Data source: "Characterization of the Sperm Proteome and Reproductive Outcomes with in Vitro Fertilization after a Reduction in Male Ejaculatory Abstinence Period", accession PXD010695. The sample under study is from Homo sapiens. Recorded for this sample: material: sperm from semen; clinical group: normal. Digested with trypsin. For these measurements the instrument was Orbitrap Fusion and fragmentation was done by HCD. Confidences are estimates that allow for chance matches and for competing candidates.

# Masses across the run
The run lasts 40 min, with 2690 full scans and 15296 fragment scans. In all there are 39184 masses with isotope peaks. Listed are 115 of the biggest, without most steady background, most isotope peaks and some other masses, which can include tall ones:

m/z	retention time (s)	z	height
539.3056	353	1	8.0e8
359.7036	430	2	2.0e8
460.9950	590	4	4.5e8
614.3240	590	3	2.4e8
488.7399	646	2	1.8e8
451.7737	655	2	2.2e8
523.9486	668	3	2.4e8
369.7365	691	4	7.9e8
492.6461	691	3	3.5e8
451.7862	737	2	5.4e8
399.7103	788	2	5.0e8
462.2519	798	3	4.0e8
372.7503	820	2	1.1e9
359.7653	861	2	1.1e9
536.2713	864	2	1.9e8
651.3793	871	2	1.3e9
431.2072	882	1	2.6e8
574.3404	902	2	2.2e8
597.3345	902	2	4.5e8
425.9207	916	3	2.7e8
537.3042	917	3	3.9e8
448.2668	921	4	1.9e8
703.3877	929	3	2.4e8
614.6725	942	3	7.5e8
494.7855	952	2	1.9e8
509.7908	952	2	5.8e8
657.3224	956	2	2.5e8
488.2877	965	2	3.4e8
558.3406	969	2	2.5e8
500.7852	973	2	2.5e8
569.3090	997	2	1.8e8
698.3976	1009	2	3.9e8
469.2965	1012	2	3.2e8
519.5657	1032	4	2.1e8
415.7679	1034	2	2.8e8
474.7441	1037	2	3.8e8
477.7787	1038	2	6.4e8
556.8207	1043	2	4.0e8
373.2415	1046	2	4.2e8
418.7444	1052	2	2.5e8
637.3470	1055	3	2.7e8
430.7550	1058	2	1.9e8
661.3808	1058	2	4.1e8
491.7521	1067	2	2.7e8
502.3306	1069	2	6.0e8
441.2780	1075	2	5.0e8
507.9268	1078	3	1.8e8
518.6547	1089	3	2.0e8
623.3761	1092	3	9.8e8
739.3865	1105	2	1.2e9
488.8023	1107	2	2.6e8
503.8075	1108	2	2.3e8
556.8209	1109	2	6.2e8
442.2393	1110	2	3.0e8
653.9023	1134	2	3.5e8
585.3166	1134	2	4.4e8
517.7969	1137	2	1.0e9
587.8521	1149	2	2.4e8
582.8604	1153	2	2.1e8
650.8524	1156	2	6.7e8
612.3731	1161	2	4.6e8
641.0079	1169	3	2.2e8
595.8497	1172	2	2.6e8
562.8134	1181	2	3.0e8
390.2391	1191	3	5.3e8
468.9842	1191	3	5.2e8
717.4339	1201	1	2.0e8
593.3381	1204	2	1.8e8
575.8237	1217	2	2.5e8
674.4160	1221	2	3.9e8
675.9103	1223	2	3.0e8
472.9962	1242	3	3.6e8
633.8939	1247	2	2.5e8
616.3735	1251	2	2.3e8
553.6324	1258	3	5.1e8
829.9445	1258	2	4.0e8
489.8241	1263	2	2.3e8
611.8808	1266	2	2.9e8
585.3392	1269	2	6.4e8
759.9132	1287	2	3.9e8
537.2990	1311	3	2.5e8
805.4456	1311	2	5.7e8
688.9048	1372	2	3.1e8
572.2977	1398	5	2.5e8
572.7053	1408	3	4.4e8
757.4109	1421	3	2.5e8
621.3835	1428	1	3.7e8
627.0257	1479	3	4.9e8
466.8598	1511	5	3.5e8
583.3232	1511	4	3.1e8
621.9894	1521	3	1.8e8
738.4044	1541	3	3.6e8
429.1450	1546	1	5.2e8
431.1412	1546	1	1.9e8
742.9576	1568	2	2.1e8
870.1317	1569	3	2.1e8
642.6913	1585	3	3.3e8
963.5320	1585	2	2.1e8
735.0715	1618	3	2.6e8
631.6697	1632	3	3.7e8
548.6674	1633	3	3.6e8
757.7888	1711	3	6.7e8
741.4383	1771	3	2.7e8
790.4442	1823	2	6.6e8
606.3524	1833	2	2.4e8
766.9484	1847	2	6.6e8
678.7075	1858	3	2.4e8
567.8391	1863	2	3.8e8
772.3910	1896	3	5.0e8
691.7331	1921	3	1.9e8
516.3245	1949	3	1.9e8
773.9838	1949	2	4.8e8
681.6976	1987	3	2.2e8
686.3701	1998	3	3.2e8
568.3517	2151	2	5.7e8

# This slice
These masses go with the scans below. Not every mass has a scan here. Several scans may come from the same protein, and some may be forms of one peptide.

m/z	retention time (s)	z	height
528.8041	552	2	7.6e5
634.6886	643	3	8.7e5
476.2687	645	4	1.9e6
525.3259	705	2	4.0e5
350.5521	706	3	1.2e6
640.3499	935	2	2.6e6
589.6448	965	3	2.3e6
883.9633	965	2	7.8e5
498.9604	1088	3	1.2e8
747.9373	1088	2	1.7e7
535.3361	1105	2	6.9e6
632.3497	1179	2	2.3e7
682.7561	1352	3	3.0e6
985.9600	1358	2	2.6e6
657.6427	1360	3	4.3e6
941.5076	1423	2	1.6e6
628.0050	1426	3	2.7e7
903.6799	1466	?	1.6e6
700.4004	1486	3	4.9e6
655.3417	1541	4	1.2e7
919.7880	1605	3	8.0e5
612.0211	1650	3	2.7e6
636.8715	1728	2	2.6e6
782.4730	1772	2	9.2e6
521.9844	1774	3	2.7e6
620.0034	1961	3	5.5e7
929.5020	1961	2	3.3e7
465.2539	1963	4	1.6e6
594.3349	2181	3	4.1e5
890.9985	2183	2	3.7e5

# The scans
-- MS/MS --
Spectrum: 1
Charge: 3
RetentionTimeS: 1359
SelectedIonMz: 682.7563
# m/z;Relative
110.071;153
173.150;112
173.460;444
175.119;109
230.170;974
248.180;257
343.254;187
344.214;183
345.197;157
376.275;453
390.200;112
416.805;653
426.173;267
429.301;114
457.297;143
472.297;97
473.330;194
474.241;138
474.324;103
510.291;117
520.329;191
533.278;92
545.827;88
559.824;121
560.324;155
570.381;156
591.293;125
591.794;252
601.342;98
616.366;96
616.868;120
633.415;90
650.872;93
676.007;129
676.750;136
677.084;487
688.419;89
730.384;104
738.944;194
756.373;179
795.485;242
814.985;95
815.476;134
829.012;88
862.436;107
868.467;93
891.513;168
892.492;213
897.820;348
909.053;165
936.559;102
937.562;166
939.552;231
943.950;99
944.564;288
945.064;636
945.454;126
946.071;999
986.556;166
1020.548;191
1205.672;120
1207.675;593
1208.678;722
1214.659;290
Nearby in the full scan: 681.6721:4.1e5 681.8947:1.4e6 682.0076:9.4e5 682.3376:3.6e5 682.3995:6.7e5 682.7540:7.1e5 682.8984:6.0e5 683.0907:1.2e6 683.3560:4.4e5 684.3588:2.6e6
Marked peaks: y(1)+ = 376.28; y(3)++ = 416.81; y(8)++ = 688.42; y(9)++ = 738.94; y(10)++ = 795.49; b(1)+ = 344.21; b(2)+ = 457.30; b(3)+ = 570.38; b(7)+ = 986.56; b(9)+ = 1214.66; a(2)+ = 429.30; parent-H2O+++ = 676.75; parent-NH3+++ = 677.08; intact tag = 230.17
Likeliest peptide: [TMT6plex]-NILTSNNIDVK[TMT6plex]K[TMT6plex], 0.99
Protein: Apolipoprotein D (APOD, P05090)

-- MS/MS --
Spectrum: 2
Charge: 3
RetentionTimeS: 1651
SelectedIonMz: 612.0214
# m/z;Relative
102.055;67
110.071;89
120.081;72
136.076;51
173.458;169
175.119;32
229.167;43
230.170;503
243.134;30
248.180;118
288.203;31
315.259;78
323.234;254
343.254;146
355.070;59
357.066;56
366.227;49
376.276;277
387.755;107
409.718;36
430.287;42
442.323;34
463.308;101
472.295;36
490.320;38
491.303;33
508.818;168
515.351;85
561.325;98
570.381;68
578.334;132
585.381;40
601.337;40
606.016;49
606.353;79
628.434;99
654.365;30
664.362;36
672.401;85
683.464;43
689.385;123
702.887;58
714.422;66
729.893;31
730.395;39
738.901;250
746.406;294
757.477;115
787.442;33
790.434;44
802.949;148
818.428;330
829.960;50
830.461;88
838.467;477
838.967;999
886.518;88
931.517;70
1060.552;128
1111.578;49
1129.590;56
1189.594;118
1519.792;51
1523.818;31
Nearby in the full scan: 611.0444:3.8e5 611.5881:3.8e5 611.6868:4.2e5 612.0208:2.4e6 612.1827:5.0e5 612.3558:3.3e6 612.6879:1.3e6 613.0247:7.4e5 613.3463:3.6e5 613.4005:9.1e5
Marked peaks: y(1)+ = 376.28; y(3)++ = 323.23; y(4)++ = 387.76; y(6)++ = 508.82; y(9)++ = 702.89; y(10)++ = 746.41; b(1)+ = 343.25; b(2)+ = 430.29; b(3)+ = 561.33; b(4)+ = 689.39; b(5)+ = 818.43; b(6)+ = 931.52; b(7)+ = 1060.55; b(8)+ = 1189.59; b(10)++ = 729.89; y(2)-NH3+ = 515.35; y(3)-NH3+ = 628.43; y(4)-NH3+ = 757.48; y(5)-NH3+ = 886.52; a(1)+ = 315.26; a(5)+ = 790.43; parent-H2O+++ = 606.02; parent-NH3+++ = 606.35; immonium E = 102.06; intact tag = 230.17; b(10)++ iso1 = 730.40
Likeliest peptide: [TMT6plex]-ISMQELEELRK[TMT6plex], 0.99
Protein: Gamma-tubulin complex component 2 (TUBGCP2, Q9BSJ2)

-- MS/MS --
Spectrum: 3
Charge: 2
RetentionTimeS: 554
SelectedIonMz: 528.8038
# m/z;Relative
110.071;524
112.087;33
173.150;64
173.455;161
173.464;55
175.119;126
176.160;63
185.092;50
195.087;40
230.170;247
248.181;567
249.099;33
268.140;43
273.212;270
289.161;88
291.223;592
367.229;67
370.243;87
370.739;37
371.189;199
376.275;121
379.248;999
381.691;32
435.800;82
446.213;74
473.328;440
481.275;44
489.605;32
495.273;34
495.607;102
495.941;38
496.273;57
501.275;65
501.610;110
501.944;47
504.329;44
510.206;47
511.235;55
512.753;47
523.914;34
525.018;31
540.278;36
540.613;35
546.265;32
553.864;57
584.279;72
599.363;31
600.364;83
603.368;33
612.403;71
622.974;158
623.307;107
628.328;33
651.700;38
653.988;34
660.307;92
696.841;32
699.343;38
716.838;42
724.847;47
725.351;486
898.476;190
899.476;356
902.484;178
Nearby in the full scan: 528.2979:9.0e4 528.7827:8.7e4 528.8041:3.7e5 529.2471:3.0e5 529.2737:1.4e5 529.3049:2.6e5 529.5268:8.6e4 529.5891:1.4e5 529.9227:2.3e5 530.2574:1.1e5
Marked peaks: y(1)+ = 376.28; y(2)+ = 473.33; y(4)++ = 379.25; b(2)+ = 185.09; b(5)+ = 584.28; y(3)-NH3+ = 612.40; immonium R-NH3 = 112.09; intact tag = 230.17
Likeliest peptide: [Acetyl]-AADQRPK[TMT6plex], 0.95
Protein: 5-phosphohydroxy-L-lysine phospho-lyase (PHYKPL, Q8IUZ5)

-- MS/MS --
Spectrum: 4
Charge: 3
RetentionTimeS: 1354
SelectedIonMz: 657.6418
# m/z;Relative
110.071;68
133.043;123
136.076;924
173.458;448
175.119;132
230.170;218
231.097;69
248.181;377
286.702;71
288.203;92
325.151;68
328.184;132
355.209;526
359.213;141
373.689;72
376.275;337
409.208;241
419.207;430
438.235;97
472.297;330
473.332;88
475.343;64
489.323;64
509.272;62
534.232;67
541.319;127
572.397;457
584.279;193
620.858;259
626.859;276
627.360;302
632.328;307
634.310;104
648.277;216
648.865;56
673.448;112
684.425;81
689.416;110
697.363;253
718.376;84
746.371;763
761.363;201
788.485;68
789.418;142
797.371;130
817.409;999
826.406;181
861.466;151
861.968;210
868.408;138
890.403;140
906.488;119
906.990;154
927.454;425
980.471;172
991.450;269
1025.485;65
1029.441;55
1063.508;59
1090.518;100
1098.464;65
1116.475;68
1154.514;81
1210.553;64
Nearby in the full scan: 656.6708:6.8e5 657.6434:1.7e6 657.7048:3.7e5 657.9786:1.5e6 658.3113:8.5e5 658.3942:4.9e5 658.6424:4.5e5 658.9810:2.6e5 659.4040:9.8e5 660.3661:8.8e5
Marked peaks: y(1)+ = 175.12; y(3)+ = 419.21; y(4)+ = 534.23; y(5)+ = 648.28; y(6)+ = 761.36; y(7)+ = 890.40; y(8)+ = 991.45; y(9)+ = 1154.51; b(1)+ = 359.21; b(2)+ = 472.30; b(3)+ = 632.33; b(4)+ = 746.37; b(5)+ = 817.41; b(6)+ = 980.47; b(8)+ = 1210.55; y(3)-CH4SO+ = 355.21; y(5)-CH4SO+ = 584.28; y(6)-CH4SO+ = 697.36; y(7)-CH4SO+ = 826.41; y(8)-CH4SO+ = 927.45; y(9)-CH4SO+ = 1090.52; b(7)-H2O+ = 1063.51; a(4)+ = 718.38; a(5)+ = 789.42; internal TE = 231.10; immonium C(cam) = 133.04; immonium Y = 136.08; intact tag = 230.17
Likeliest peptide: [TMT6plex]-EIC[Carbamidomethyl]NAYTELNDPM[Oxidation]R, 0.99
Protein: Lysine--tRNA ligase (KARS1, Q15046)

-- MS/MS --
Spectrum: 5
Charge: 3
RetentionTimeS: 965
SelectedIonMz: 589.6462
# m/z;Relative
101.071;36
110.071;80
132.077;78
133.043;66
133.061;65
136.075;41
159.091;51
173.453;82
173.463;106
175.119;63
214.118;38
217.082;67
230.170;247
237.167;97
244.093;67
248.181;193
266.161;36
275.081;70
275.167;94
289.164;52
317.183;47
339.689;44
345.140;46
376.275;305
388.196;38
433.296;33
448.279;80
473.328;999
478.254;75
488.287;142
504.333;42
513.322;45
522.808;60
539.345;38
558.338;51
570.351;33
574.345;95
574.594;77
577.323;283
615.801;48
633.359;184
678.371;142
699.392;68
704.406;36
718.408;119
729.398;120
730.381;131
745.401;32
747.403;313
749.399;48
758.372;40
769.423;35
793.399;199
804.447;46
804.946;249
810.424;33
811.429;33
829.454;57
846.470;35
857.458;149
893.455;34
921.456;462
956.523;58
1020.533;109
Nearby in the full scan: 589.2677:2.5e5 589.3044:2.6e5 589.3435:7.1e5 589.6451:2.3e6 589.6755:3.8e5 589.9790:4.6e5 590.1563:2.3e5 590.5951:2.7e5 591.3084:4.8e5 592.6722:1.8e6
Marked peaks: y(1)+ = 376.28; y(2)+ = 473.33; y(2)++ = 237.17; y(3)+ = 633.36; y(3)++ = 317.18; y(4)+ = 747.40; y(5)+ = 846.47; b(2)+ = 478.25; b(3)+ = 577.32; b(4)+ = 678.37; b(5)+ = 793.40; b(6)+ = 921.46; b(7)+ = 1020.53; y(4)-NH3+ = 730.38; b(3)-CH4SO+ = 513.32; b(5)-CH4SO+ = 729.40; b(6)-CH4SO+ = 857.46; b(7)-CH4SO+ = 956.52; a(6)+ = 893.46; internal VN = 214.12; internal TD = 217.08; internal DQ = 244.09; internal NC[Carbamidomethyl] = 275.08; internal TDQ = 345.14; immonium Q = 101.07; immonium C(cam) = 133.04; intact tag = 230.17
Likeliest peptide: [TMT6plex]-M[Oxidation]TVTDQVNC[Carbamidomethyl]PK[TMT6plex], 0.99
Protein: Apolipoprotein D (APOD, P05090)

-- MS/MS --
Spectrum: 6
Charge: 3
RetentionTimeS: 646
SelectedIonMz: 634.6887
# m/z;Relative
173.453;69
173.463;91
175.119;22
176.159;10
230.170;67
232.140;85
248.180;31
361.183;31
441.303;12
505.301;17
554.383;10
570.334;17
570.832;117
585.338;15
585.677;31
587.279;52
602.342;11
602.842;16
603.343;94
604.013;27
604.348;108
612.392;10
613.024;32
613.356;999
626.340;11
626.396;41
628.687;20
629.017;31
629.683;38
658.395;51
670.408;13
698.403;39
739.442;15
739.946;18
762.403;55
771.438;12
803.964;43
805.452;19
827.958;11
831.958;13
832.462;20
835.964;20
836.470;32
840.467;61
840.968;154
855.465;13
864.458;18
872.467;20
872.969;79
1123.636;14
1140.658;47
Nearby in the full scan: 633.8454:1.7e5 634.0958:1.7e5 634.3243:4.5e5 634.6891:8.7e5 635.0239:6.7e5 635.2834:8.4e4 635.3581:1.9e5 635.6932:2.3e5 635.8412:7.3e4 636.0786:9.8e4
Marked peaks: y(1)+ = 175.12; y(2)+ = 232.14; y(3)+ = 361.18; y(5)+ = 587.28; y(8)+ = 1140.66; y(8)++ = 570.83; y(11)+++ = 585.68; b(2)+ = 505.30; b(4)+ = 762.40; b(7)++ = 658.40; b(9)++ = 771.44; b(10)++ = 835.96; y(8)-NH3+ = 1123.64; b(2)-CH4SO+ = 441.30; b(8)-NH3++ = 698.40; b(11)-H2O++ = 855.47; parent-CH4SO+++ = 613.36; parent-H2O+++ = 628.69; parent-NH3+++ = 629.02; internal PVK[TMT6plex] = 554.38; intact tag = 230.17; b(10)++ iso1 = 836.47
Likeliest peptide: M[Oxidation]K[TMT6plex]QEPVK[TMT6plex]PEEGR, 0.99
Protein: Transforming protein RhoA (RHOA, P61586)

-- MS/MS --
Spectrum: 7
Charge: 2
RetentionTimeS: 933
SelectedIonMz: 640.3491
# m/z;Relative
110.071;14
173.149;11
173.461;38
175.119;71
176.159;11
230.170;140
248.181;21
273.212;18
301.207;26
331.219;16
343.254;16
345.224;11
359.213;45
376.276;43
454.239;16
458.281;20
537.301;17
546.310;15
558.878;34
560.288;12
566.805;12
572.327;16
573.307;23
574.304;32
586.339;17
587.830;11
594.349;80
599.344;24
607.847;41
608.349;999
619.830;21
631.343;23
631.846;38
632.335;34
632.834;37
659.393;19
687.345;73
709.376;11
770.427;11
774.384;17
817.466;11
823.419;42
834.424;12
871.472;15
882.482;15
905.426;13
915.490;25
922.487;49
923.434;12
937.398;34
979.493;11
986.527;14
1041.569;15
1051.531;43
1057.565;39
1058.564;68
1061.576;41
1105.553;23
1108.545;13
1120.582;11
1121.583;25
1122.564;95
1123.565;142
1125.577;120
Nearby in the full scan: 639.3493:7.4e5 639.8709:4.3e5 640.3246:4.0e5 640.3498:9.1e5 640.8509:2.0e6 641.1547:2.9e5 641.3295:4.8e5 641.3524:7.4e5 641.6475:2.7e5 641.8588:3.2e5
Marked peaks: y(1)+ = 175.12; y(3)+ = 345.22; y(9)+ = 979.49; b(1)+ = 301.21; b(4)+ = 574.30; b(6)+ = 834.42; y(9)-CH4SO+ = 915.49; b(6)-CH4SO+ = 770.43; b(7)-CH4SO+ = 871.47; a(1)+ = 273.21; a(4)+ = 546.31; parent-CH4SO++ = 608.35; parent-H2O++ = 631.34; intact tag = 230.17
Likeliest peptide: [TMT6plex]-ASGELM[Oxidation]TVAR, 0.90
Protein: Glutamate--cysteine ligase catalytic subunit (GCLC, P48506)

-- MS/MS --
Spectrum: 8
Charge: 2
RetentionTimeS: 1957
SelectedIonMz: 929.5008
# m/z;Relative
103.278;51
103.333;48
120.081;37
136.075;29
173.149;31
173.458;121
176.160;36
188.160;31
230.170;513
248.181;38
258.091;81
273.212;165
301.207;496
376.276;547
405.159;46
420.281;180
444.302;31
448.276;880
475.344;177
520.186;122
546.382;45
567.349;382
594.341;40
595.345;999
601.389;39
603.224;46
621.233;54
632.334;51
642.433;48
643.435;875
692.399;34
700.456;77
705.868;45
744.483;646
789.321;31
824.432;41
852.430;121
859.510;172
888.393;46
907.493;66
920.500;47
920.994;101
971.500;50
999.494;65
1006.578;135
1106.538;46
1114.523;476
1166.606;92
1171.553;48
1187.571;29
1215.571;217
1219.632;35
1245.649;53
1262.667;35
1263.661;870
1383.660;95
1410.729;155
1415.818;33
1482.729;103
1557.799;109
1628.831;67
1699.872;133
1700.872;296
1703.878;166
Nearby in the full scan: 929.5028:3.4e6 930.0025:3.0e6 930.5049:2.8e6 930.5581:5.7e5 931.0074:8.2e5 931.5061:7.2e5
Marked peaks: y(1)+ = 376.28; y(2)+ = 475.34; y(3)+ = 546.38; y(4)+ = 643.44; y(5)+ = 744.48; y(6)+ = 859.51; y(7)+ = 1006.58; y(8)+ = 1166.61; y(9)+ = 1263.66; y(9)++ = 632.33; y(10)+ = 1410.73; y(10)++ = 705.87; y(11)+ = 1557.80; b(1)+ = 301.21; b(2)+ = 448.28; b(3)+ = 595.35; b(4)+ = 692.40; b(5)+ = 852.43; b(6)+ = 999.49; b(7)+ = 1114.52; b(8)+ = 1215.57; b(10)+ = 1383.66; b(11)+ = 1482.73; y(9)-H2O+ = 1245.65; a(1)+ = 273.21; a(2)+ = 420.28; a(3)+ = 567.35; a(5)+ = 824.43; a(6)+ = 971.50; a(8)+ = 1187.57; parent-H2O++ = 920.50; parent-NH3++ = 920.99; internal PC[Carbamidomethyl] = 258.09; internal FPC[Carbamidomethyl] = 405.16; internal PC[Carbamidomethyl]FD = 520.19; internal PC[Carbamidomethyl]FDT = 621.23; immonium F = 120.08; intact tag = 230.17
Likeliest peptide: [TMT6plex]-AFFPC[Carbamidomethyl]FDTPAVK[TMT6plex], 0.99
Protein: Aminopeptidase B (RNPEP, Q9H4A4)

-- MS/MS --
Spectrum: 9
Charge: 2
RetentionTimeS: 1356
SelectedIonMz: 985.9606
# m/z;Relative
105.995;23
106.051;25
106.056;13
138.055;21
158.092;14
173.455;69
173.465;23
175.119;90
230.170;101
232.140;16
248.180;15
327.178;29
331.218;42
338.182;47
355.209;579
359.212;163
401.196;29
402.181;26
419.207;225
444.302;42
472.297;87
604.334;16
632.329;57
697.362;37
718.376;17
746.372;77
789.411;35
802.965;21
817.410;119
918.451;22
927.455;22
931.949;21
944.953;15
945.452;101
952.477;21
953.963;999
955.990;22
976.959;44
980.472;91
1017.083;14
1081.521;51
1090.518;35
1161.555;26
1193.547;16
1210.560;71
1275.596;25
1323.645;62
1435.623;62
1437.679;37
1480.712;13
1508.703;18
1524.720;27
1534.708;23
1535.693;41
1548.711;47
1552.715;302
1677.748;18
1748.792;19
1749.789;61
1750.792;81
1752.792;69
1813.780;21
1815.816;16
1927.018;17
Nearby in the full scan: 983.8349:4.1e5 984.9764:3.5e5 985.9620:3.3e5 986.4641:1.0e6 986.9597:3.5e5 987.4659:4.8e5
The same neutral mass as scan 4, at another charge and at about the same time. Shared peaks include that scan's b(2)+, b(3)+, b(4)+, b(5)+, b(6)+, b(8)+, y(1)+ and y(3)+.
Marked peaks: y(1)+ = 175.12; y(3)+ = 419.21; b(1)+ = 359.21; b(2)+ = 472.30; b(3)+ = 632.33; b(4)+ = 746.37; b(5)+ = 817.41; b(6)+ = 980.47; b(7)+ = 1081.52; b(8)+ = 1210.56; b(9)+ = 1323.65; b(10)+ = 1437.68; b(11)+ = 1552.72; y(1)-NH3+ = 158.09; y(3)-CH4SO+ = 355.21; y(3)-H2O+ = 401.20; y(3)-NH3+ = 402.18; y(6)-CH4SO+ = 697.36; y(8)-CH4SO+ = 927.46; y(9)-CH4SO+ = 1090.52; y(10)-CH4SO+ = 1161.56; y(11)-CH4SO+ = 1275.60; y(12)-CH4SO+ = 1435.62; y(13)-CH4SO+ = 1548.71; b(11)-H2O+ = 1534.71; b(11)-NH3+ = 1535.69; a(1)+ = 331.22; a(2)+ = 444.30; a(3)+ = 604.33; a(4)+ = 718.38; a(5)+ = 789.41; a(6)+ = 952.48; a(11)+ = 1524.72; parent-CH4SO++ = 953.96; parent-H2O++ = 976.96; intact tag = 230.17
Likeliest peptide: [TMT6plex]-EIC[Carbamidomethyl]NAYTELNDPM[Oxidation]R, 0.99
Protein: Lysine--tRNA ligase (KARS1, Q15046)

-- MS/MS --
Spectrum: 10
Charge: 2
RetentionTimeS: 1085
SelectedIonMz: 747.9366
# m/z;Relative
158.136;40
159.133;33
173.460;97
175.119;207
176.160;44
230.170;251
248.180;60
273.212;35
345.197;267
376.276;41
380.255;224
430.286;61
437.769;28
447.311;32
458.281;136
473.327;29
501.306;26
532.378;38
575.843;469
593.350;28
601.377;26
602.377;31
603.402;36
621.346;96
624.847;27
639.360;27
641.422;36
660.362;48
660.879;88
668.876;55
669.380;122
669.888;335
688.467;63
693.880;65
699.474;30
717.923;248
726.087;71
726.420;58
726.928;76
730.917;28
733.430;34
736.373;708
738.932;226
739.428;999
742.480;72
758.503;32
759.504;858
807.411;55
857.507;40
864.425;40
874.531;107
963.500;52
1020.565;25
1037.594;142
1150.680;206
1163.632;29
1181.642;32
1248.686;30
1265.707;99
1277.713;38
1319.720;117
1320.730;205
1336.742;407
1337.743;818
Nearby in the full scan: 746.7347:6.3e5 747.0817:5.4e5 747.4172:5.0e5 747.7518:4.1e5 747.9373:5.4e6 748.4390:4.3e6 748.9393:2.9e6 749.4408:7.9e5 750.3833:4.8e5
Marked peaks: y(1)+ = 175.12; y(2)+ = 532.38; y(4)+ = 688.47; y(5)+ = 759.50; y(5)++ = 380.26; y(6)+ = 874.53; y(6)++ = 437.77; y(7)+ = 1037.59; y(8)+ = 1150.68; y(8)++ = 575.84; b(1)+ = 345.20; b(2)+ = 458.28; b(3)+ = 621.35; b(4)+ = 736.37; b(5)+ = 807.41; b(6)+ = 864.43; b(7)+ = 963.50; b(8)++ = 660.88; y(5)-NH3+ = 742.48; y(6)-NH3+ = 857.51; y(7)-NH3+ = 1020.57; a(2)+ = 430.29; a(3)+ = 593.35; parent-H2O++ = 738.93; parent-NH3++ = 739.43; intact tag = 230.17
Likeliest peptide: [TMT6plex]-DLYDAGVK[TMT6plex]R, 0.99
Protein: Annexin A2 (ANXA2, P07355) (or a close relative)

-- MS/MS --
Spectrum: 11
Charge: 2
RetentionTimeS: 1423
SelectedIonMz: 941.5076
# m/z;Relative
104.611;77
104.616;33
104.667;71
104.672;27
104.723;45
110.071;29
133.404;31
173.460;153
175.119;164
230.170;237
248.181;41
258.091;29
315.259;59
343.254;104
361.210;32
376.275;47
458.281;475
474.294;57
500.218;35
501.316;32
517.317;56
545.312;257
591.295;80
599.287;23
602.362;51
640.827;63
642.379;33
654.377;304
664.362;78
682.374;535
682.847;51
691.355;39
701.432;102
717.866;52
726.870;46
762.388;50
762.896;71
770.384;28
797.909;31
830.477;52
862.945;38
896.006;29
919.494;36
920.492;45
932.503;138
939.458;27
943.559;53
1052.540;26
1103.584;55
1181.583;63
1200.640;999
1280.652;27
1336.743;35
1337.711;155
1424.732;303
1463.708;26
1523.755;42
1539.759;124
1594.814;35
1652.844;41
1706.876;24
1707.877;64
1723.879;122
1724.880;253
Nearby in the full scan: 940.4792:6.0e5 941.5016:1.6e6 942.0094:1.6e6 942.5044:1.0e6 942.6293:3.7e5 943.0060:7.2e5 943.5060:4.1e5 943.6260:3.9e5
Marked peaks: y(1)+ = 175.12; y(5)+ = 501.32; y(6)+ = 602.36; y(7)+ = 701.43; y(8)+ = 830.48; y(9)+ = 943.56; y(10)+ = 1103.58; y(11)+ = 1200.64; y(12)+ = 1337.71; y(13)+ = 1424.73; y(14)+ = 1539.76; y(14)++ = 770.38; b(1)+ = 343.25; b(2)+ = 458.28; b(3)+ = 545.31; b(4)+ = 682.37; b(6)+ = 939.46; b(7)+ = 1052.54; b(8)+ = 1181.58; b(8)++ = 591.30; b(9)+ = 1280.65; b(9)++ = 640.83; b(10)++ = 691.36; b(11)++ = 726.87; b(12)+ = 1523.76; b(12)++ = 762.39; b(13)+ = 1594.81; b(13)++ = 797.91; b(14)+ = 1707.88; b(4)-H2O+ = 664.36; b(11)-H2O++ = 717.87; a(1)+ = 315.26; a(3)+ = 517.32; a(4)+ = 654.38; parent-H2O++ = 932.50; internal PC[Carbamidomethyl] = 258.09; internal PC[Carbamidomethyl]LE = 500.22; internal PC[Carbamidomethyl]LEV = 599.29; immonium H = 110.07; intact tag = 230.17; b(12)++ iso1 = 762.90
Likeliest peptide: [TMT6plex]-LDSHPC[Carbamidomethyl]LEVTAAALR, 0.99
Protein: Aminopeptidase B (RNPEP, Q9H4A4)

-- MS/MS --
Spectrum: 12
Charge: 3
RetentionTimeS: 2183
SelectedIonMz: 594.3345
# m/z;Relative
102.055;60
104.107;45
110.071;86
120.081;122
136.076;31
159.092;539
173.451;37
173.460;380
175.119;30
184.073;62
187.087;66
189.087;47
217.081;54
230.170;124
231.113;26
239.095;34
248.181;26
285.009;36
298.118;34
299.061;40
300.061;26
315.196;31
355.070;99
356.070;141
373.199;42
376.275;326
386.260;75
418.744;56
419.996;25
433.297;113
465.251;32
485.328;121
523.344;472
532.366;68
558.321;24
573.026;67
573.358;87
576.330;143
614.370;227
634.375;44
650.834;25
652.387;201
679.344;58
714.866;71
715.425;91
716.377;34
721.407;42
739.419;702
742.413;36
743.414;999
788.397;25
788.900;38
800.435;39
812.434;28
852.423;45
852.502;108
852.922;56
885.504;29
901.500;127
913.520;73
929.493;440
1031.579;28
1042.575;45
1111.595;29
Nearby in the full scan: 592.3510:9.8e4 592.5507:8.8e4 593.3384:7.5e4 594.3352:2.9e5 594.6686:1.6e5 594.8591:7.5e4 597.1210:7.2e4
Marked peaks: y(1)+ = 376.28; y(2)+ = 523.34; y(3)+ = 652.39; y(4)+ = 739.42; y(5)+ = 852.50; b(2)+ = 386.26; b(3)+ = 485.33; b(4)+ = 614.37; b(5)+ = 743.41; b(6)+ = 929.49; b(7)+ = 1042.58; y(3)-H2O+ = 634.38; y(4)-H2O+ = 721.41; b(8)-H2O+ = 1111.60; a(6)+ = 901.50; internal SE-CO = 189.09; internal SE = 217.08; immonium E = 102.06; immonium F = 120.08; immonium W = 159.09; intact tag = 230.17
Likeliest peptide: [TMT6plex]-GVVEEWLSEFK[TMT6plex], 0.99
Protein: Isoform 3 of Hyccin (HYCC1, Q9BYI3-3) (or a close relative)

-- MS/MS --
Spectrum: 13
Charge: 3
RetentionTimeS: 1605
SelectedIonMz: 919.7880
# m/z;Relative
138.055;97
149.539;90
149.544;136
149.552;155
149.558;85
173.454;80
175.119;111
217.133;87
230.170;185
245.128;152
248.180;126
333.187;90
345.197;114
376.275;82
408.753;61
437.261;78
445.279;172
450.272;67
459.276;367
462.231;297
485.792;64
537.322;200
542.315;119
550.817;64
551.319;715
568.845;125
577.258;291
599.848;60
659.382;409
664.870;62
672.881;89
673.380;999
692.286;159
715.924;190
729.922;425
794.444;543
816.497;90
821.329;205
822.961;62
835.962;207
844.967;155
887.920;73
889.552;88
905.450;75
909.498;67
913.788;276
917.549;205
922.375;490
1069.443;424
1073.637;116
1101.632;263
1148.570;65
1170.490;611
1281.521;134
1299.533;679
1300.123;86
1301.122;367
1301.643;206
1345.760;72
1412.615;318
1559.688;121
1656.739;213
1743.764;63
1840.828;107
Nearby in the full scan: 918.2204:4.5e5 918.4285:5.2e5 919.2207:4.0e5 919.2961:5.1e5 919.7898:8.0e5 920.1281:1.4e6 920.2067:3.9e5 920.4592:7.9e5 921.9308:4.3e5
Marked peaks: y(1)+ = 175.12; y(3)+ = 333.19; y(4)+ = 462.23; y(5)+ = 577.26; y(6)+ = 692.29; y(7)+ = 821.33; y(8)+ = 922.38; y(9)+ = 1069.44; y(10)+ = 1170.49; y(11)+ = 1299.53; y(12)+ = 1412.62; y(13)+ = 1559.69; y(14)+ = 1656.74; y(15)+ = 1743.76; y(16)+ = 1840.83; b(1)+ = 345.20; b(3)+ = 816.50; b(3)++ = 408.75; b(4)+ = 917.55; b(4)++ = 459.28; b(6)+ = 1101.63; b(6)++ = 551.32; b(7)++ = 599.85; b(8)+ = 1345.76; b(8)++ = 673.38; b(9)++ = 729.92; b(10)++ = 794.44; b(11)++ = 844.97; b(16)++ = 1148.57; y(11)-H2O+ = 1281.52; b(4)-H2O++ = 450.27; b(6)-H2O++ = 542.32; b(8)-NH3++ = 664.87; b(11)-H2O++ = 835.96; b(12)-H2O++ = 909.50; a(4)+ = 889.55; a(6)+ = 1073.64; parent-H2O+++ = 913.79; internal PF-CO = 217.13; internal PF = 245.13; intact tag = 230.17
Likeliest peptide: [TMT6plex]-DK[TMT6plex]NTPSPFIETFTEDDEASR, 0.99
Protein: Glutamate--cysteine ligase catalytic subunit (GCLC, P48506)

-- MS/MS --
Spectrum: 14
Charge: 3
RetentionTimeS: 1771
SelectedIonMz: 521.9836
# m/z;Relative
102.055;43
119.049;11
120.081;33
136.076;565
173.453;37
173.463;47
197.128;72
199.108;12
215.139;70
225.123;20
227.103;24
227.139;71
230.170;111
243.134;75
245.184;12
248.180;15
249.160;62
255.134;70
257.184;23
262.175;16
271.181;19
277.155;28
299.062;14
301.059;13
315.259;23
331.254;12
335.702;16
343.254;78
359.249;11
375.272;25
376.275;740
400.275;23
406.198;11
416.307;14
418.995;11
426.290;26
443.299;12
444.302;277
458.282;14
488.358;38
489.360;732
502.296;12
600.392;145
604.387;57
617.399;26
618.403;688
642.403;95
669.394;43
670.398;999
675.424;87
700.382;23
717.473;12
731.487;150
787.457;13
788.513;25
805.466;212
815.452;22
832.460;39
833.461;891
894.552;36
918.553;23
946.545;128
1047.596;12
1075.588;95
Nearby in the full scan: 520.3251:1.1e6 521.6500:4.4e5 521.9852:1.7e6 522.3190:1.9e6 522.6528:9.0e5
Marked peaks: y(1)+ = 376.28; y(2)+ = 489.36; y(2)++ = 245.18; y(3)+ = 618.40; y(4)+ = 731.49; y(5)+ = 894.55; b(1)+ = 343.25; b(2)+ = 444.30; b(4)+ = 670.40; b(5)+ = 833.46; b(6)+ = 946.55; b(7)+ = 1075.59; y(1)-NH3+ = 359.25; y(3)-H2O+ = 600.39; b(2)-H2O+ = 426.29; b(5)-H2O+ = 815.45; a(1)+ = 315.26; a(2)+ = 416.31; a(4)+ = 642.40; a(5)+ = 805.47; a(6)+ = 918.55; a(7)+ = 1047.60; internal TP = 199.11; internal LE-CO = 215.14; internal LE-H2O = 225.12; internal PE = 227.10; internal LE = 243.13; internal YL-CO = 249.16; internal YL = 277.16; internal EYL = 406.20; immonium E = 102.06; immonium Y = 136.08; intact tag = 230.17
Likeliest peptide: [TMT6plex]-LTPEYLELK[TMT6plex], 0.99
Protein: Erlin-1 (ERLIN1, O75477)

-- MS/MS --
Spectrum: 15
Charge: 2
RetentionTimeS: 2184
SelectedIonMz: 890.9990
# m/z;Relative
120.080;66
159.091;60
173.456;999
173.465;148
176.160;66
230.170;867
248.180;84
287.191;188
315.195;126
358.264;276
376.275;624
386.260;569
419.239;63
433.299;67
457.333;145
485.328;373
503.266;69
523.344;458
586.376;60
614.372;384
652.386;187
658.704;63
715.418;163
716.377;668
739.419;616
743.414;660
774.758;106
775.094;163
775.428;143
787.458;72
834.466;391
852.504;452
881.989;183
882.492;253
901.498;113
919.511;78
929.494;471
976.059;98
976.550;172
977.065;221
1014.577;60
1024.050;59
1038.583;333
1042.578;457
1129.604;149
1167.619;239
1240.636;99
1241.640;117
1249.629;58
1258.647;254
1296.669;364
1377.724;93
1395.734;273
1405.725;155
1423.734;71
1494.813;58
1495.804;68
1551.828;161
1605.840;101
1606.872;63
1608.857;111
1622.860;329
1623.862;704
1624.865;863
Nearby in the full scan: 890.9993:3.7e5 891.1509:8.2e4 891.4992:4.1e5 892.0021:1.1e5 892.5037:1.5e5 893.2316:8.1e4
The same neutral mass as scan 12, at another charge and at about the same time. Shared peaks include that scan's b(5)+, b(6)+, b(7)+, y(1)+, y(2)+, y(3)+, y(4)+ and y(5)+.
Marked peaks: y(1)+ = 376.28; y(2)+ = 523.34; y(3)+ = 652.39; y(4)+ = 739.42; y(5)+ = 852.50; y(6)+ = 1038.58; y(7)+ = 1167.62; y(8)+ = 1296.67; y(9)+ = 1395.73; y(10)+ = 1494.81; b(1)+ = 287.19; b(2)+ = 386.26; b(3)+ = 485.33; b(4)+ = 614.37; b(5)+ = 743.41; b(6)+ = 929.49; b(7)+ = 1042.58; b(8)+ = 1129.60; b(9)+ = 1258.65; b(10)+ = 1405.73; y(9)-H2O+ = 1377.72; b(9)-H2O+ = 1240.64; a(2)+ = 358.26; a(3)+ = 457.33; a(4)+ = 586.38; a(5)+ = 715.42; a(6)+ = 901.50; a(7)+ = 1014.58; parent-H2O++ = 881.99; parent-NH3++ = 882.49; immonium F = 120.08; immonium W = 159.09; intact tag = 230.17; b(9)-H2O+ iso1 = 1241.64; y(10)+ iso1 = 1495.80
Likeliest peptide: [TMT6plex]-GVVEEWLSEFK[TMT6plex], 0.99
Protein: Isoform 3 of Hyccin (HYCC1, Q9BYI3-3) (or a close relative)

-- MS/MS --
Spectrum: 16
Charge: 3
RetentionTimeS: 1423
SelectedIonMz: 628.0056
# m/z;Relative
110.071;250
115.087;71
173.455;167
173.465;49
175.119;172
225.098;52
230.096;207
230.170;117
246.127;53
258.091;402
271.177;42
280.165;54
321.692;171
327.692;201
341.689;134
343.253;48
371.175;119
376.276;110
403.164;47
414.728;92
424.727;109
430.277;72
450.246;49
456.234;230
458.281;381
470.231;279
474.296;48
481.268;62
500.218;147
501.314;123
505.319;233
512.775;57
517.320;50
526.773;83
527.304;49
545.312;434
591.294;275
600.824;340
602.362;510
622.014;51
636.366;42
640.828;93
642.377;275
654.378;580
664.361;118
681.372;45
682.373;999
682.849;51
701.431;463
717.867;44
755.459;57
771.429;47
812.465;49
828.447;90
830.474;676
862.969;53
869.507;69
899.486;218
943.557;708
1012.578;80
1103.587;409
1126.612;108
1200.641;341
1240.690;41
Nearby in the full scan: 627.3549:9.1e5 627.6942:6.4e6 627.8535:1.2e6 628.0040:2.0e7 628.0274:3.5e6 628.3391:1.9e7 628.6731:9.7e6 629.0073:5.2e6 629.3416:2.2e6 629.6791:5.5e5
Same neutral mass as scan 11, at another charge and at about the same time. The peaks in common include scan 11's y(1)+, y(5)+, y(6)+, y(7)+, y(8)+, y(9)+, y(10)+ and y(11)+.
Marked peaks: y(1)+ = 175.12; y(4)+ = 430.28; y(5)+ = 501.31; y(6)+ = 602.36; y(7)+ = 701.43; y(8)+ = 830.47; y(9)+ = 943.56; y(10)+ = 1103.59; y(11)+ = 1200.64; y(11)++ = 600.82; b(1)+ = 343.25; b(2)+ = 458.28; b(3)+ = 545.31; b(4)+ = 682.37; b(4)++ = 341.69; b(6)++ = 470.23; b(7)++ = 526.77; b(8)++ = 591.29; b(9)++ = 640.83; y(2)-NH3+ = 271.18; y(8)-H2O+ = 812.47; b(3)-H2O+ = 527.30; b(4)-H2O+ = 664.36; b(11)-H2O++ = 717.87; a(3)+ = 517.32; a(4)+ = 654.38; internal SH = 225.10; internal PC[Carbamidomethyl]-CO = 230.10; internal PC[Carbamidomethyl] = 258.09; internal PC[Carbamidomethyl]L = 371.18; internal C[Carbamidomethyl]LE = 403.16; internal PC[Carbamidomethyl]LE = 500.22; immonium H = 110.07; intact tag = 230.17
Likeliest peptide: [TMT6plex]-LDSHPC[Carbamidomethyl]LEVTAAALR, 0.99
Protein: Aminopeptidase B (RNPEP, Q9H4A4)
Probably mixed in: [TMT6plex]-MLAPEGALNIHEK[TMT6plex] (3+, m/z 627.69): y(1)+ = 376.28; b(2)+ = 474.30; y(2)+ = 505.32; y(3)+ = 642.38; y(4)+ = 755.46; b(5)+ = 771.43; b(6)+ = 828.45; y(5)+ = 869.51; b(7)+ = 899.49; b(9)+ = 1126.61

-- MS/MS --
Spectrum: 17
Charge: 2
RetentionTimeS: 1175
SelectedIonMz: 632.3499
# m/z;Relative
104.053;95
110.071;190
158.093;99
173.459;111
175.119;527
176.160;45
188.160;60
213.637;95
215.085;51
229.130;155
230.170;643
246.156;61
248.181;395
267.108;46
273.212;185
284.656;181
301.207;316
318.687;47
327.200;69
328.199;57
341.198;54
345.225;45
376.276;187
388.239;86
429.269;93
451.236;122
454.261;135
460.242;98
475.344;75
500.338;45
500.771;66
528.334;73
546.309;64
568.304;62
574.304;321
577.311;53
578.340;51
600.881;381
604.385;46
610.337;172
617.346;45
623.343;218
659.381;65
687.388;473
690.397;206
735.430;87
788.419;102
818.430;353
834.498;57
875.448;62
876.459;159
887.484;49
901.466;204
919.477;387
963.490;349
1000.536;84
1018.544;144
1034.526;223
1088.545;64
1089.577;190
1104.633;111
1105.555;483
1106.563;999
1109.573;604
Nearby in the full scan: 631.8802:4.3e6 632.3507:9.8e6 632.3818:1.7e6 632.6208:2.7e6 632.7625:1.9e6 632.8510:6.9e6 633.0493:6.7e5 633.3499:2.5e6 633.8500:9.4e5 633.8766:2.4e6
Relative to scan 7, this peptide measures about 16.00 Da lighter. Shared peaks include scan 7's b(1)+, b(4)+, y(1)+ and y(3)+. Shifted by that mass: that scan's b(6)+ to 818.43, y(9)+ to 963.49.
Marked peaks: y(1)+ = 175.12; y(2)+ = 246.16; y(3)+ = 345.23; y(5)+ = 577.31; y(6)+ = 690.40; y(8)+ = 876.46; y(9)+ = 963.49; b(1)+ = 301.21; b(2)+ = 388.24; b(4)+ = 574.30; b(5)+ = 687.39; b(6)+ = 818.43; b(7)+ = 919.48; b(8)+ = 1018.54; b(9)+ = 1089.58; y(1)-NH3+ = 158.09; y(2)-NH3+ = 229.13; y(3)-NH3+ = 328.20; b(7)-H2O+ = 901.47; b(8)-H2O+ = 1000.54; a(1)+ = 273.21; a(4)+ = 546.31; parent-H2O++ = 623.34; immonium M = 104.05; intact tag = 230.17
Likeliest peptide: [TMT6plex]-ASGELMTVAR, 0.99
Protein: Glutamate--cysteine ligase catalytic subunit (GCLC, P48506)
Probably mixed in: [TMT6plex]-AQVMEVK[TMT6plex] (2+, m/z 631.88): y(1)+ = 376.28; b(2)+ = 429.27; y(2)+ = 475.34; b(3)+ = 528.33; y(3)+ = 604.39; y(4)+ = 735.43; b(5)+ = 788.42; y(5)+ = 834.50; b(6)+ = 887.48

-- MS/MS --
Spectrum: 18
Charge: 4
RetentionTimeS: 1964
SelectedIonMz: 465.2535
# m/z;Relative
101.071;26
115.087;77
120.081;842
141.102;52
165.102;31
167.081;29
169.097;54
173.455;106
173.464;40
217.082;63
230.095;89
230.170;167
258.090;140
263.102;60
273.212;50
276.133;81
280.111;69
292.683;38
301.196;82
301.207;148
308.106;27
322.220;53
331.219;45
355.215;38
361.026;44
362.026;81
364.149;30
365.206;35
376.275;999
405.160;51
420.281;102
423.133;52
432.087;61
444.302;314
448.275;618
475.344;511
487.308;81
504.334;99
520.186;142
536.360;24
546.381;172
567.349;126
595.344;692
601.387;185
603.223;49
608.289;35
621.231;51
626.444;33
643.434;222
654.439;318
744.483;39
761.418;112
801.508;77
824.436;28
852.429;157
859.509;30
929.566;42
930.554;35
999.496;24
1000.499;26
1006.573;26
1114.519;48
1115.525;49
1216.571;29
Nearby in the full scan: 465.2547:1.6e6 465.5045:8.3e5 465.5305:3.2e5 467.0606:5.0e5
Same neutral mass as scan 8, at another charge and at about the same time. The peaks in common include that scan's b(7)+, y(1)+, y(2)+, y(3)+, y(4)+, y(5)+, y(6)+ and y(7)+.
Marked peaks: y(1)+ = 376.28; y(2)+ = 475.34; y(3)+ = 546.38; y(4)+ = 643.43; y(4)++ = 322.22; y(5)+ = 744.48; y(6)+ = 859.51; y(7)+ = 1006.57; b(1)+ = 301.21; b(2)+ = 448.28; b(3)+ = 595.34; b(5)+ = 852.43; b(6)+ = 999.50; b(7)+ = 1114.52; a(1)+ = 273.21; a(2)+ = 420.28; a(3)+ = 567.35; a(5)+ = 824.44; internal PA-CO = 141.10; internal PA = 169.10; internal DT = 217.08; internal PC[Carbamidomethyl]-CO = 230.10; internal PC[Carbamidomethyl] = 258.09; internal FD = 263.10; internal C[Carbamidomethyl]F-CO = 280.11; internal C[Carbamidomethyl]F = 308.11; internal FDT = 364.15; internal FPC[Carbamidomethyl] = 405.16; internal C[Carbamidomethyl]FD = 423.13; internal PC[Carbamidomethyl]FD = 520.19; internal PC[Carbamidomethyl]FDT = 621.23; immonium F = 120.08; intact tag = 230.17; b(6)+ iso1 = 1000.50; b(7)+ iso1 = 1115.53
Likeliest peptide: [TMT6plex]-AFFPC[Carbamidomethyl]FDTPAVK[TMT6plex], 0.99
Protein: Aminopeptidase B (RNPEP, Q9H4A4)

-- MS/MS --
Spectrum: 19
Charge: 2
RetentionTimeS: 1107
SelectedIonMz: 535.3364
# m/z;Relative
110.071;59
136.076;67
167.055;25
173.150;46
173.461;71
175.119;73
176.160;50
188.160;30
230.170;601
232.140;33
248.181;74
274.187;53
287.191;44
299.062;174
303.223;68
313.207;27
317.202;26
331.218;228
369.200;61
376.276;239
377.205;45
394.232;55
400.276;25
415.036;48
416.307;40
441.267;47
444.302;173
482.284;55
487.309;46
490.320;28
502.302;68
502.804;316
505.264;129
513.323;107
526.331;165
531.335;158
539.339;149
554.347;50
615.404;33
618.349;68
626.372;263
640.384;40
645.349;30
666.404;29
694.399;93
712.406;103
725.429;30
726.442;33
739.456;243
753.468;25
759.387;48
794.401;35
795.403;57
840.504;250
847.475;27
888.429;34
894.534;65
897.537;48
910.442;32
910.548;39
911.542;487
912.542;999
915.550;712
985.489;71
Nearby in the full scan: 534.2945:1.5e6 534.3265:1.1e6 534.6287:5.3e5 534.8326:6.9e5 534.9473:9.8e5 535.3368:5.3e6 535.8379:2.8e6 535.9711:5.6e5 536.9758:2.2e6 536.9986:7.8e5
Marked peaks: y(1)+ = 175.12; y(2)+ = 331.22; y(3)+ = 444.30; b(1)+ = 287.19; b(2)+ = 400.28; b(4)+ = 626.37; b(5)+ = 739.46; y(2)-H2O+ = 313.21; parent-H2O++ = 526.33; intact tag = 230.17
Likeliest peptide: [TMT6plex]-GLPEIRR, 0.50; alternatively something unlisted, 0.50
Protein: Isoform 3 of Hyccin (HYCC1, Q9BYI3-3), if the peptide is right

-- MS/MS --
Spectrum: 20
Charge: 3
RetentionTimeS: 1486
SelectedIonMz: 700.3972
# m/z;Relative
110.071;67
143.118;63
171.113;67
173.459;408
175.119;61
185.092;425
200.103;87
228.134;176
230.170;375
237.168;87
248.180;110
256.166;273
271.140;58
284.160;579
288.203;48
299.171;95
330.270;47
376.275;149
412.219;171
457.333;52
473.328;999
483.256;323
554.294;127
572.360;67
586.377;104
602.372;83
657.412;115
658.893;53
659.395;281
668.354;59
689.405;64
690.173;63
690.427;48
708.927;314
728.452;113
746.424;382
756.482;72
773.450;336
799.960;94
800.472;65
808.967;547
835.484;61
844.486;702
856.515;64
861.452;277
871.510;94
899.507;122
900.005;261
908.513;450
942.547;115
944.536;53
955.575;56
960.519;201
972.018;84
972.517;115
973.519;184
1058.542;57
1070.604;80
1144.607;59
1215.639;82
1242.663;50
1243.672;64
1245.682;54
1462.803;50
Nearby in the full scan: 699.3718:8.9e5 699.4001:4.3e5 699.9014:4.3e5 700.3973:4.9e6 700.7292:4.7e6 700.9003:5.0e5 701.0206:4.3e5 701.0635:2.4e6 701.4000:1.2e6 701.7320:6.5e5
Marked peaks: y(1)+ = 376.28; y(2)+ = 473.33; y(2)++ = 237.17; y(3)+ = 602.37; y(4)+ = 689.41; y(5)+ = 746.42; y(6)+ = 861.45; y(7)+ = 960.52; y(8)++ = 659.40; y(9)++ = 708.93; y(10)++ = 773.45; y(11)++ = 808.97; y(12)++ = 844.49; y(13)++ = 908.51; b(2)+ = 185.09; b(3)+ = 284.16; b(4)+ = 412.22; b(5)+ = 483.26; b(6)+ = 554.29; y(11)-H2O++ = 799.96; y(12)-H2O++ = 835.48; y(13)-H2O++ = 899.51; y(13)-NH3++ = 900.01; a(3)+ = 256.17; internal AV-CO = 143.12; internal AV = 171.11; internal QA = 200.10; internal VQ = 228.13; internal QAA = 271.14; internal AVQ = 299.17; internal VK[TMT6plex] = 457.33; internal K[TMT6plex]VD = 572.36; internal EVK[TMT6plex] = 586.38; internal AEVK[TMT6plex] = 657.41; intact tag = 230.17
Likeliest peptide: [Acetyl]-AAVQAAEVK[TMT6plex]VDGSEPK[TMT6plex], 0.99
Protein: Lysine--tRNA ligase (KARS1, Q15046)

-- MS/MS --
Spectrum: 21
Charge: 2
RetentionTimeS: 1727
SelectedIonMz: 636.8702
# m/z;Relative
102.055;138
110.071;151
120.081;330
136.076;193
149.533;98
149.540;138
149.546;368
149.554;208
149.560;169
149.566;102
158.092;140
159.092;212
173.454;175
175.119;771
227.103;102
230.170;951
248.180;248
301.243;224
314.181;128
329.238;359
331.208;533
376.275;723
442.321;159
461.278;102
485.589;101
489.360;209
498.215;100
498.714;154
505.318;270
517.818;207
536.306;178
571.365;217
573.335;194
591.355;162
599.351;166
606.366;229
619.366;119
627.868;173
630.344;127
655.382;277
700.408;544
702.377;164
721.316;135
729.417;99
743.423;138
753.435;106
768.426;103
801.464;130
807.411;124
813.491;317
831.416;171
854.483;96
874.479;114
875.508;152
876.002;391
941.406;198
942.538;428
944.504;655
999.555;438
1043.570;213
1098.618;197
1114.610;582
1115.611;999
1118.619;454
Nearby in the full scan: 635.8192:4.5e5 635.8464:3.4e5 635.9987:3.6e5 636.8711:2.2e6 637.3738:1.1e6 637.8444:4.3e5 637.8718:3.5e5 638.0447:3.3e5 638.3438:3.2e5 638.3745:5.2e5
Marked peaks: y(1)+ = 175.12; y(3)+ = 331.21; y(5)+ = 573.34; y(6)+ = 702.38; y(7)+ = 831.42; y(8)+ = 944.50; b(1)+ = 329.24; b(2)+ = 442.32; b(3)+ = 571.37; b(4)+ = 700.41; b(5)+ = 813.49; b(6)+ = 942.54; b(7)+ = 999.56; b(8)+ = 1098.62; y(1)-NH3+ = 158.09; y(3)-NH3+ = 314.18; a(1)+ = 301.24; parent-H2O++ = 627.87; immonium E = 102.06; intact tag = 230.17
Likeliest peptide: [TMT6plex]-VLEELEGVR, 0.99
Protein: Phosphatidylinositol 4-kinase alpha (PI4KA, P42356)

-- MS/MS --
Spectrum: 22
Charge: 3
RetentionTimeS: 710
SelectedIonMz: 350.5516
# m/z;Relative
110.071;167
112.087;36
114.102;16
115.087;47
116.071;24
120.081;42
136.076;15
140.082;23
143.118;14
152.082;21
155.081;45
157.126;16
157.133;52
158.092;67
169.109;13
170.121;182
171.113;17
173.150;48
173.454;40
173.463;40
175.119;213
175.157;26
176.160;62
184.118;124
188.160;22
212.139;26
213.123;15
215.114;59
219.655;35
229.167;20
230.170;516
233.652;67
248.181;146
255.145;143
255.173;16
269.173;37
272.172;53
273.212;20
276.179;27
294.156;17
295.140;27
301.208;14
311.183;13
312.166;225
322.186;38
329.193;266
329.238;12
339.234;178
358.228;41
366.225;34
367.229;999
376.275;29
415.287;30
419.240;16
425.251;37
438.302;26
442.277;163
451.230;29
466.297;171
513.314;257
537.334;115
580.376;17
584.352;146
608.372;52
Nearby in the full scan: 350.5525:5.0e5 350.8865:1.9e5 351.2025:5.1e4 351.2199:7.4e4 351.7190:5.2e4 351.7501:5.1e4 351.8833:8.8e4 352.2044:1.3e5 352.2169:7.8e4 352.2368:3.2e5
Marked peaks: y(1)+ = 175.12; y(2)+ = 272.17; y(3)+ = 329.19; y(4)+ = 442.28; y(5)+ = 513.31; y(6)+ = 584.35; b(1)+ = 367.23; b(1)++ = 184.12; b(2)+ = 466.30; b(2)++ = 233.65; b(3)+ = 537.33; b(3)++ = 269.17; b(4)+ = 608.37; y(1)-NH3+ = 158.09; y(2)-NH3+ = 255.15; y(3)-H2O+ = 311.18; y(3)-NH3+ = 312.17; y(4)-NH3+ = 425.25; a(1)+ = 339.23; a(2)+ = 438.30; a(4)+ = 580.38; internal VA-CO = 143.12; internal GP = 155.08; internal VA = 171.11; immonium H = 110.07; immonium R-NH3 = 112.09; intact tag = 230.17
Likeliest peptide: [TMT6plex]-HVAAIGPR, 0.99
Protein: Phosphatidylinositol 4-kinase alpha (PI4KA, P42356) (or a close relative)

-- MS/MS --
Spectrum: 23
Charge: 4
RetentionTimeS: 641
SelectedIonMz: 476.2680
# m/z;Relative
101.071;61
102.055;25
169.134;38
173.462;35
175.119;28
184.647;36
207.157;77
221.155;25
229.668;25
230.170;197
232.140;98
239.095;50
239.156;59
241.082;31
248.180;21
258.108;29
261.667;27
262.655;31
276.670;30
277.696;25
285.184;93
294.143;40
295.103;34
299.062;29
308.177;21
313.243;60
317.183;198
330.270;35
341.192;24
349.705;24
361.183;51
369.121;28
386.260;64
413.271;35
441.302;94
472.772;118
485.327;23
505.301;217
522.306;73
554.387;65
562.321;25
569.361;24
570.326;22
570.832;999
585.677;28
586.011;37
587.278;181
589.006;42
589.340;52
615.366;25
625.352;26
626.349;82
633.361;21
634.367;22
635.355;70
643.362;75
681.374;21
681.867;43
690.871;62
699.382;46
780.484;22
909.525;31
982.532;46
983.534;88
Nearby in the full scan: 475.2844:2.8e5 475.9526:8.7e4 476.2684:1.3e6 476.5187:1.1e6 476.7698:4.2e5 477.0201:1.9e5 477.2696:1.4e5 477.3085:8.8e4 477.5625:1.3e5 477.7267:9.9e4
Same neutral mass as scan 6, in a different charge state and at about the same time. Recurring here: that scan's b(2)+, y(1)+, y(2)+, y(3)+, y(5)+, y(8)++ and y(11)+++.
Marked peaks: y(1)+ = 175.12; y(2)+ = 232.14; y(3)+ = 361.18; y(5)+ = 587.28; y(5)++ = 294.14; y(6)++ = 472.77; y(7)++ = 522.31; y(8)++ = 570.83; y(9)++ = 635.36; y(10)++ = 699.38; y(11)+++ = 585.68; b(2)+ = 505.30; b(3)+ = 633.36; b(3)++ = 317.18; y(8)-NH3++ = 562.32; y(9)-H2O++ = 626.35; y(10)-NH3++ = 690.87; b(2)-CH4SO+ = 441.30; b(3)-CH4SO+ = 569.36; b(3)-H2O++ = 308.18; internal QE = 258.11; internal PVK[TMT6plex] = 554.39; internal K[TMT6plex]QE = 615.37; internal PVK[TMT6plex]PE = 780.48; internal PVK[TMT6plex]PEE = 909.53; immonium Q = 101.07; immonium E = 102.06; intact tag = 230.17; y(11)+++ iso1 = 586.01
Likeliest peptide: M[Oxidation]K[TMT6plex]QEPVK[TMT6plex]PEEGR, 0.99
Protein: Transforming protein RhoA (RHOA, P61586)

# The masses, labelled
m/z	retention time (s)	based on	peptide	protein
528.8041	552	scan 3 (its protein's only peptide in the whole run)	[Acetyl]-AADQRPK[TMT6plex]	PHYKPL (rests on one peptide)
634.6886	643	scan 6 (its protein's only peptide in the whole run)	M[Oxidation]K[TMT6plex]QEPVK[TMT6plex]PEEGR	RHOA (rests on one peptide)
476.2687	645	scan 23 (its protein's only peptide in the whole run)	M[Oxidation]K[TMT6plex]QEPVK[TMT6plex]PEEGR	RHOA (rests on one peptide)
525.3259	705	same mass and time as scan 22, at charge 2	[TMT6plex]-HVAAIGPR	PI4KA (or a close relative)
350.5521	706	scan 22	[TMT6plex]-HVAAIGPR	PI4KA (or a close relative)
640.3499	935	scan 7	[TMT6plex]-ASGELM[Oxidation]TVAR	GCLC
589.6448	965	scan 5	[TMT6plex]-M[Oxidation]TVTDQVNC[Carbamidomethyl]PK[TMT6plex]	APOD
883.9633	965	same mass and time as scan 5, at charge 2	[TMT6plex]-M[Oxidation]TVTDQVNC[Carbamidomethyl]PK[TMT6plex]	APOD
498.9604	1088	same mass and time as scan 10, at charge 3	[TMT6plex]-DLYDAGVK[TMT6plex]R	ANXA2 (or a close relative)
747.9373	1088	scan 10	[TMT6plex]-DLYDAGVK[TMT6plex]R	ANXA2 (or a close relative)
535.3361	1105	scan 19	[TMT6plex]-GLPEIRR (uncertain)	HYCC1, if the peptide is right
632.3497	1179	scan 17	[TMT6plex]-ASGELMTVAR	GCLC
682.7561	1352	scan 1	[TMT6plex]-NILTSNNIDVK[TMT6plex]K[TMT6plex]	APOD
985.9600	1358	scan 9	[TMT6plex]-EIC[Carbamidomethyl]NAYTELNDPM[Oxidation]R	KARS1
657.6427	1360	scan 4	[TMT6plex]-EIC[Carbamidomethyl]NAYTELNDPM[Oxidation]R	KARS1
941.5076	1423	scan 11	[TMT6plex]-LDSHPC[Carbamidomethyl]LEVTAAALR	RNPEP
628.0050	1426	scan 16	[TMT6plex]-LDSHPC[Carbamidomethyl]LEVTAAALR	RNPEP
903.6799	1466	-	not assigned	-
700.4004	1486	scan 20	[Acetyl]-AAVQAAEVK[TMT6plex]VDGSEPK[TMT6plex]	KARS1
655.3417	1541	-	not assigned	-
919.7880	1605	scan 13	[TMT6plex]-DK[TMT6plex]NTPSPFIETFTEDDEASR	GCLC
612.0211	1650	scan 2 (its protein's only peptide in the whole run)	[TMT6plex]-ISMQELEELRK[TMT6plex]	TUBGCP2 (rests on one peptide)
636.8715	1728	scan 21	[TMT6plex]-VLEELEGVR	PI4KA
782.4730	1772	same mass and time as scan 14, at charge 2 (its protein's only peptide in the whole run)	[TMT6plex]-LTPEYLELK[TMT6plex]	ERLIN1 (rests on one peptide)
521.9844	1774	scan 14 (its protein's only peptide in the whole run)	[TMT6plex]-LTPEYLELK[TMT6plex]	ERLIN1 (rests on one peptide)
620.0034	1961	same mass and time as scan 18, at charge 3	[TMT6plex]-AFFPC[Carbamidomethyl]FDTPAVK[TMT6plex]	RNPEP
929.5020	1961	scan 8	[TMT6plex]-AFFPC[Carbamidomethyl]FDTPAVK[TMT6plex]	RNPEP
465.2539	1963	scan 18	[TMT6plex]-AFFPC[Carbamidomethyl]FDTPAVK[TMT6plex]	RNPEP
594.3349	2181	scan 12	[TMT6plex]-GVVEEWLSEFK[TMT6plex]	HYCC1 (or a close relative)
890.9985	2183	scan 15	[TMT6plex]-GVVEEWLSEFK[TMT6plex]	HYCC1 (or a close relative)

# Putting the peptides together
- Scans 1 and 5: 2 peptides of Apolipoprotein D (APOD, P05090). These scans cover residues 165-187 of its 189 residues.
- Scans 4, 9 and 20: 2 peptides of Lysine--tRNA ligase (KARS1, Q15046). These scans cover residues 2-17 and 494-507 of its 597 residues.
- Scans 7, 13 and 17: 2 peptides of Glutamate--cysteine ligase catalytic subunit (GCLC, P48506). These scans cover residues 210-229 and 566-575 of its 637 residues.
- Scans 8, 11, 16 and 18: 2 peptides of Aminopeptidase B (RNPEP, Q9H4A4). These scans cover residues 80-94 and 177-188 of its 650 residues.
- Scans 21 and 22: 2 peptides of Phosphatidylinositol 4-kinase alpha (PI4KA, P42356). These scans cover residues 219-227 and 1342-1349 of its 2102 residues. 1 of the peptides could also come from a close relative.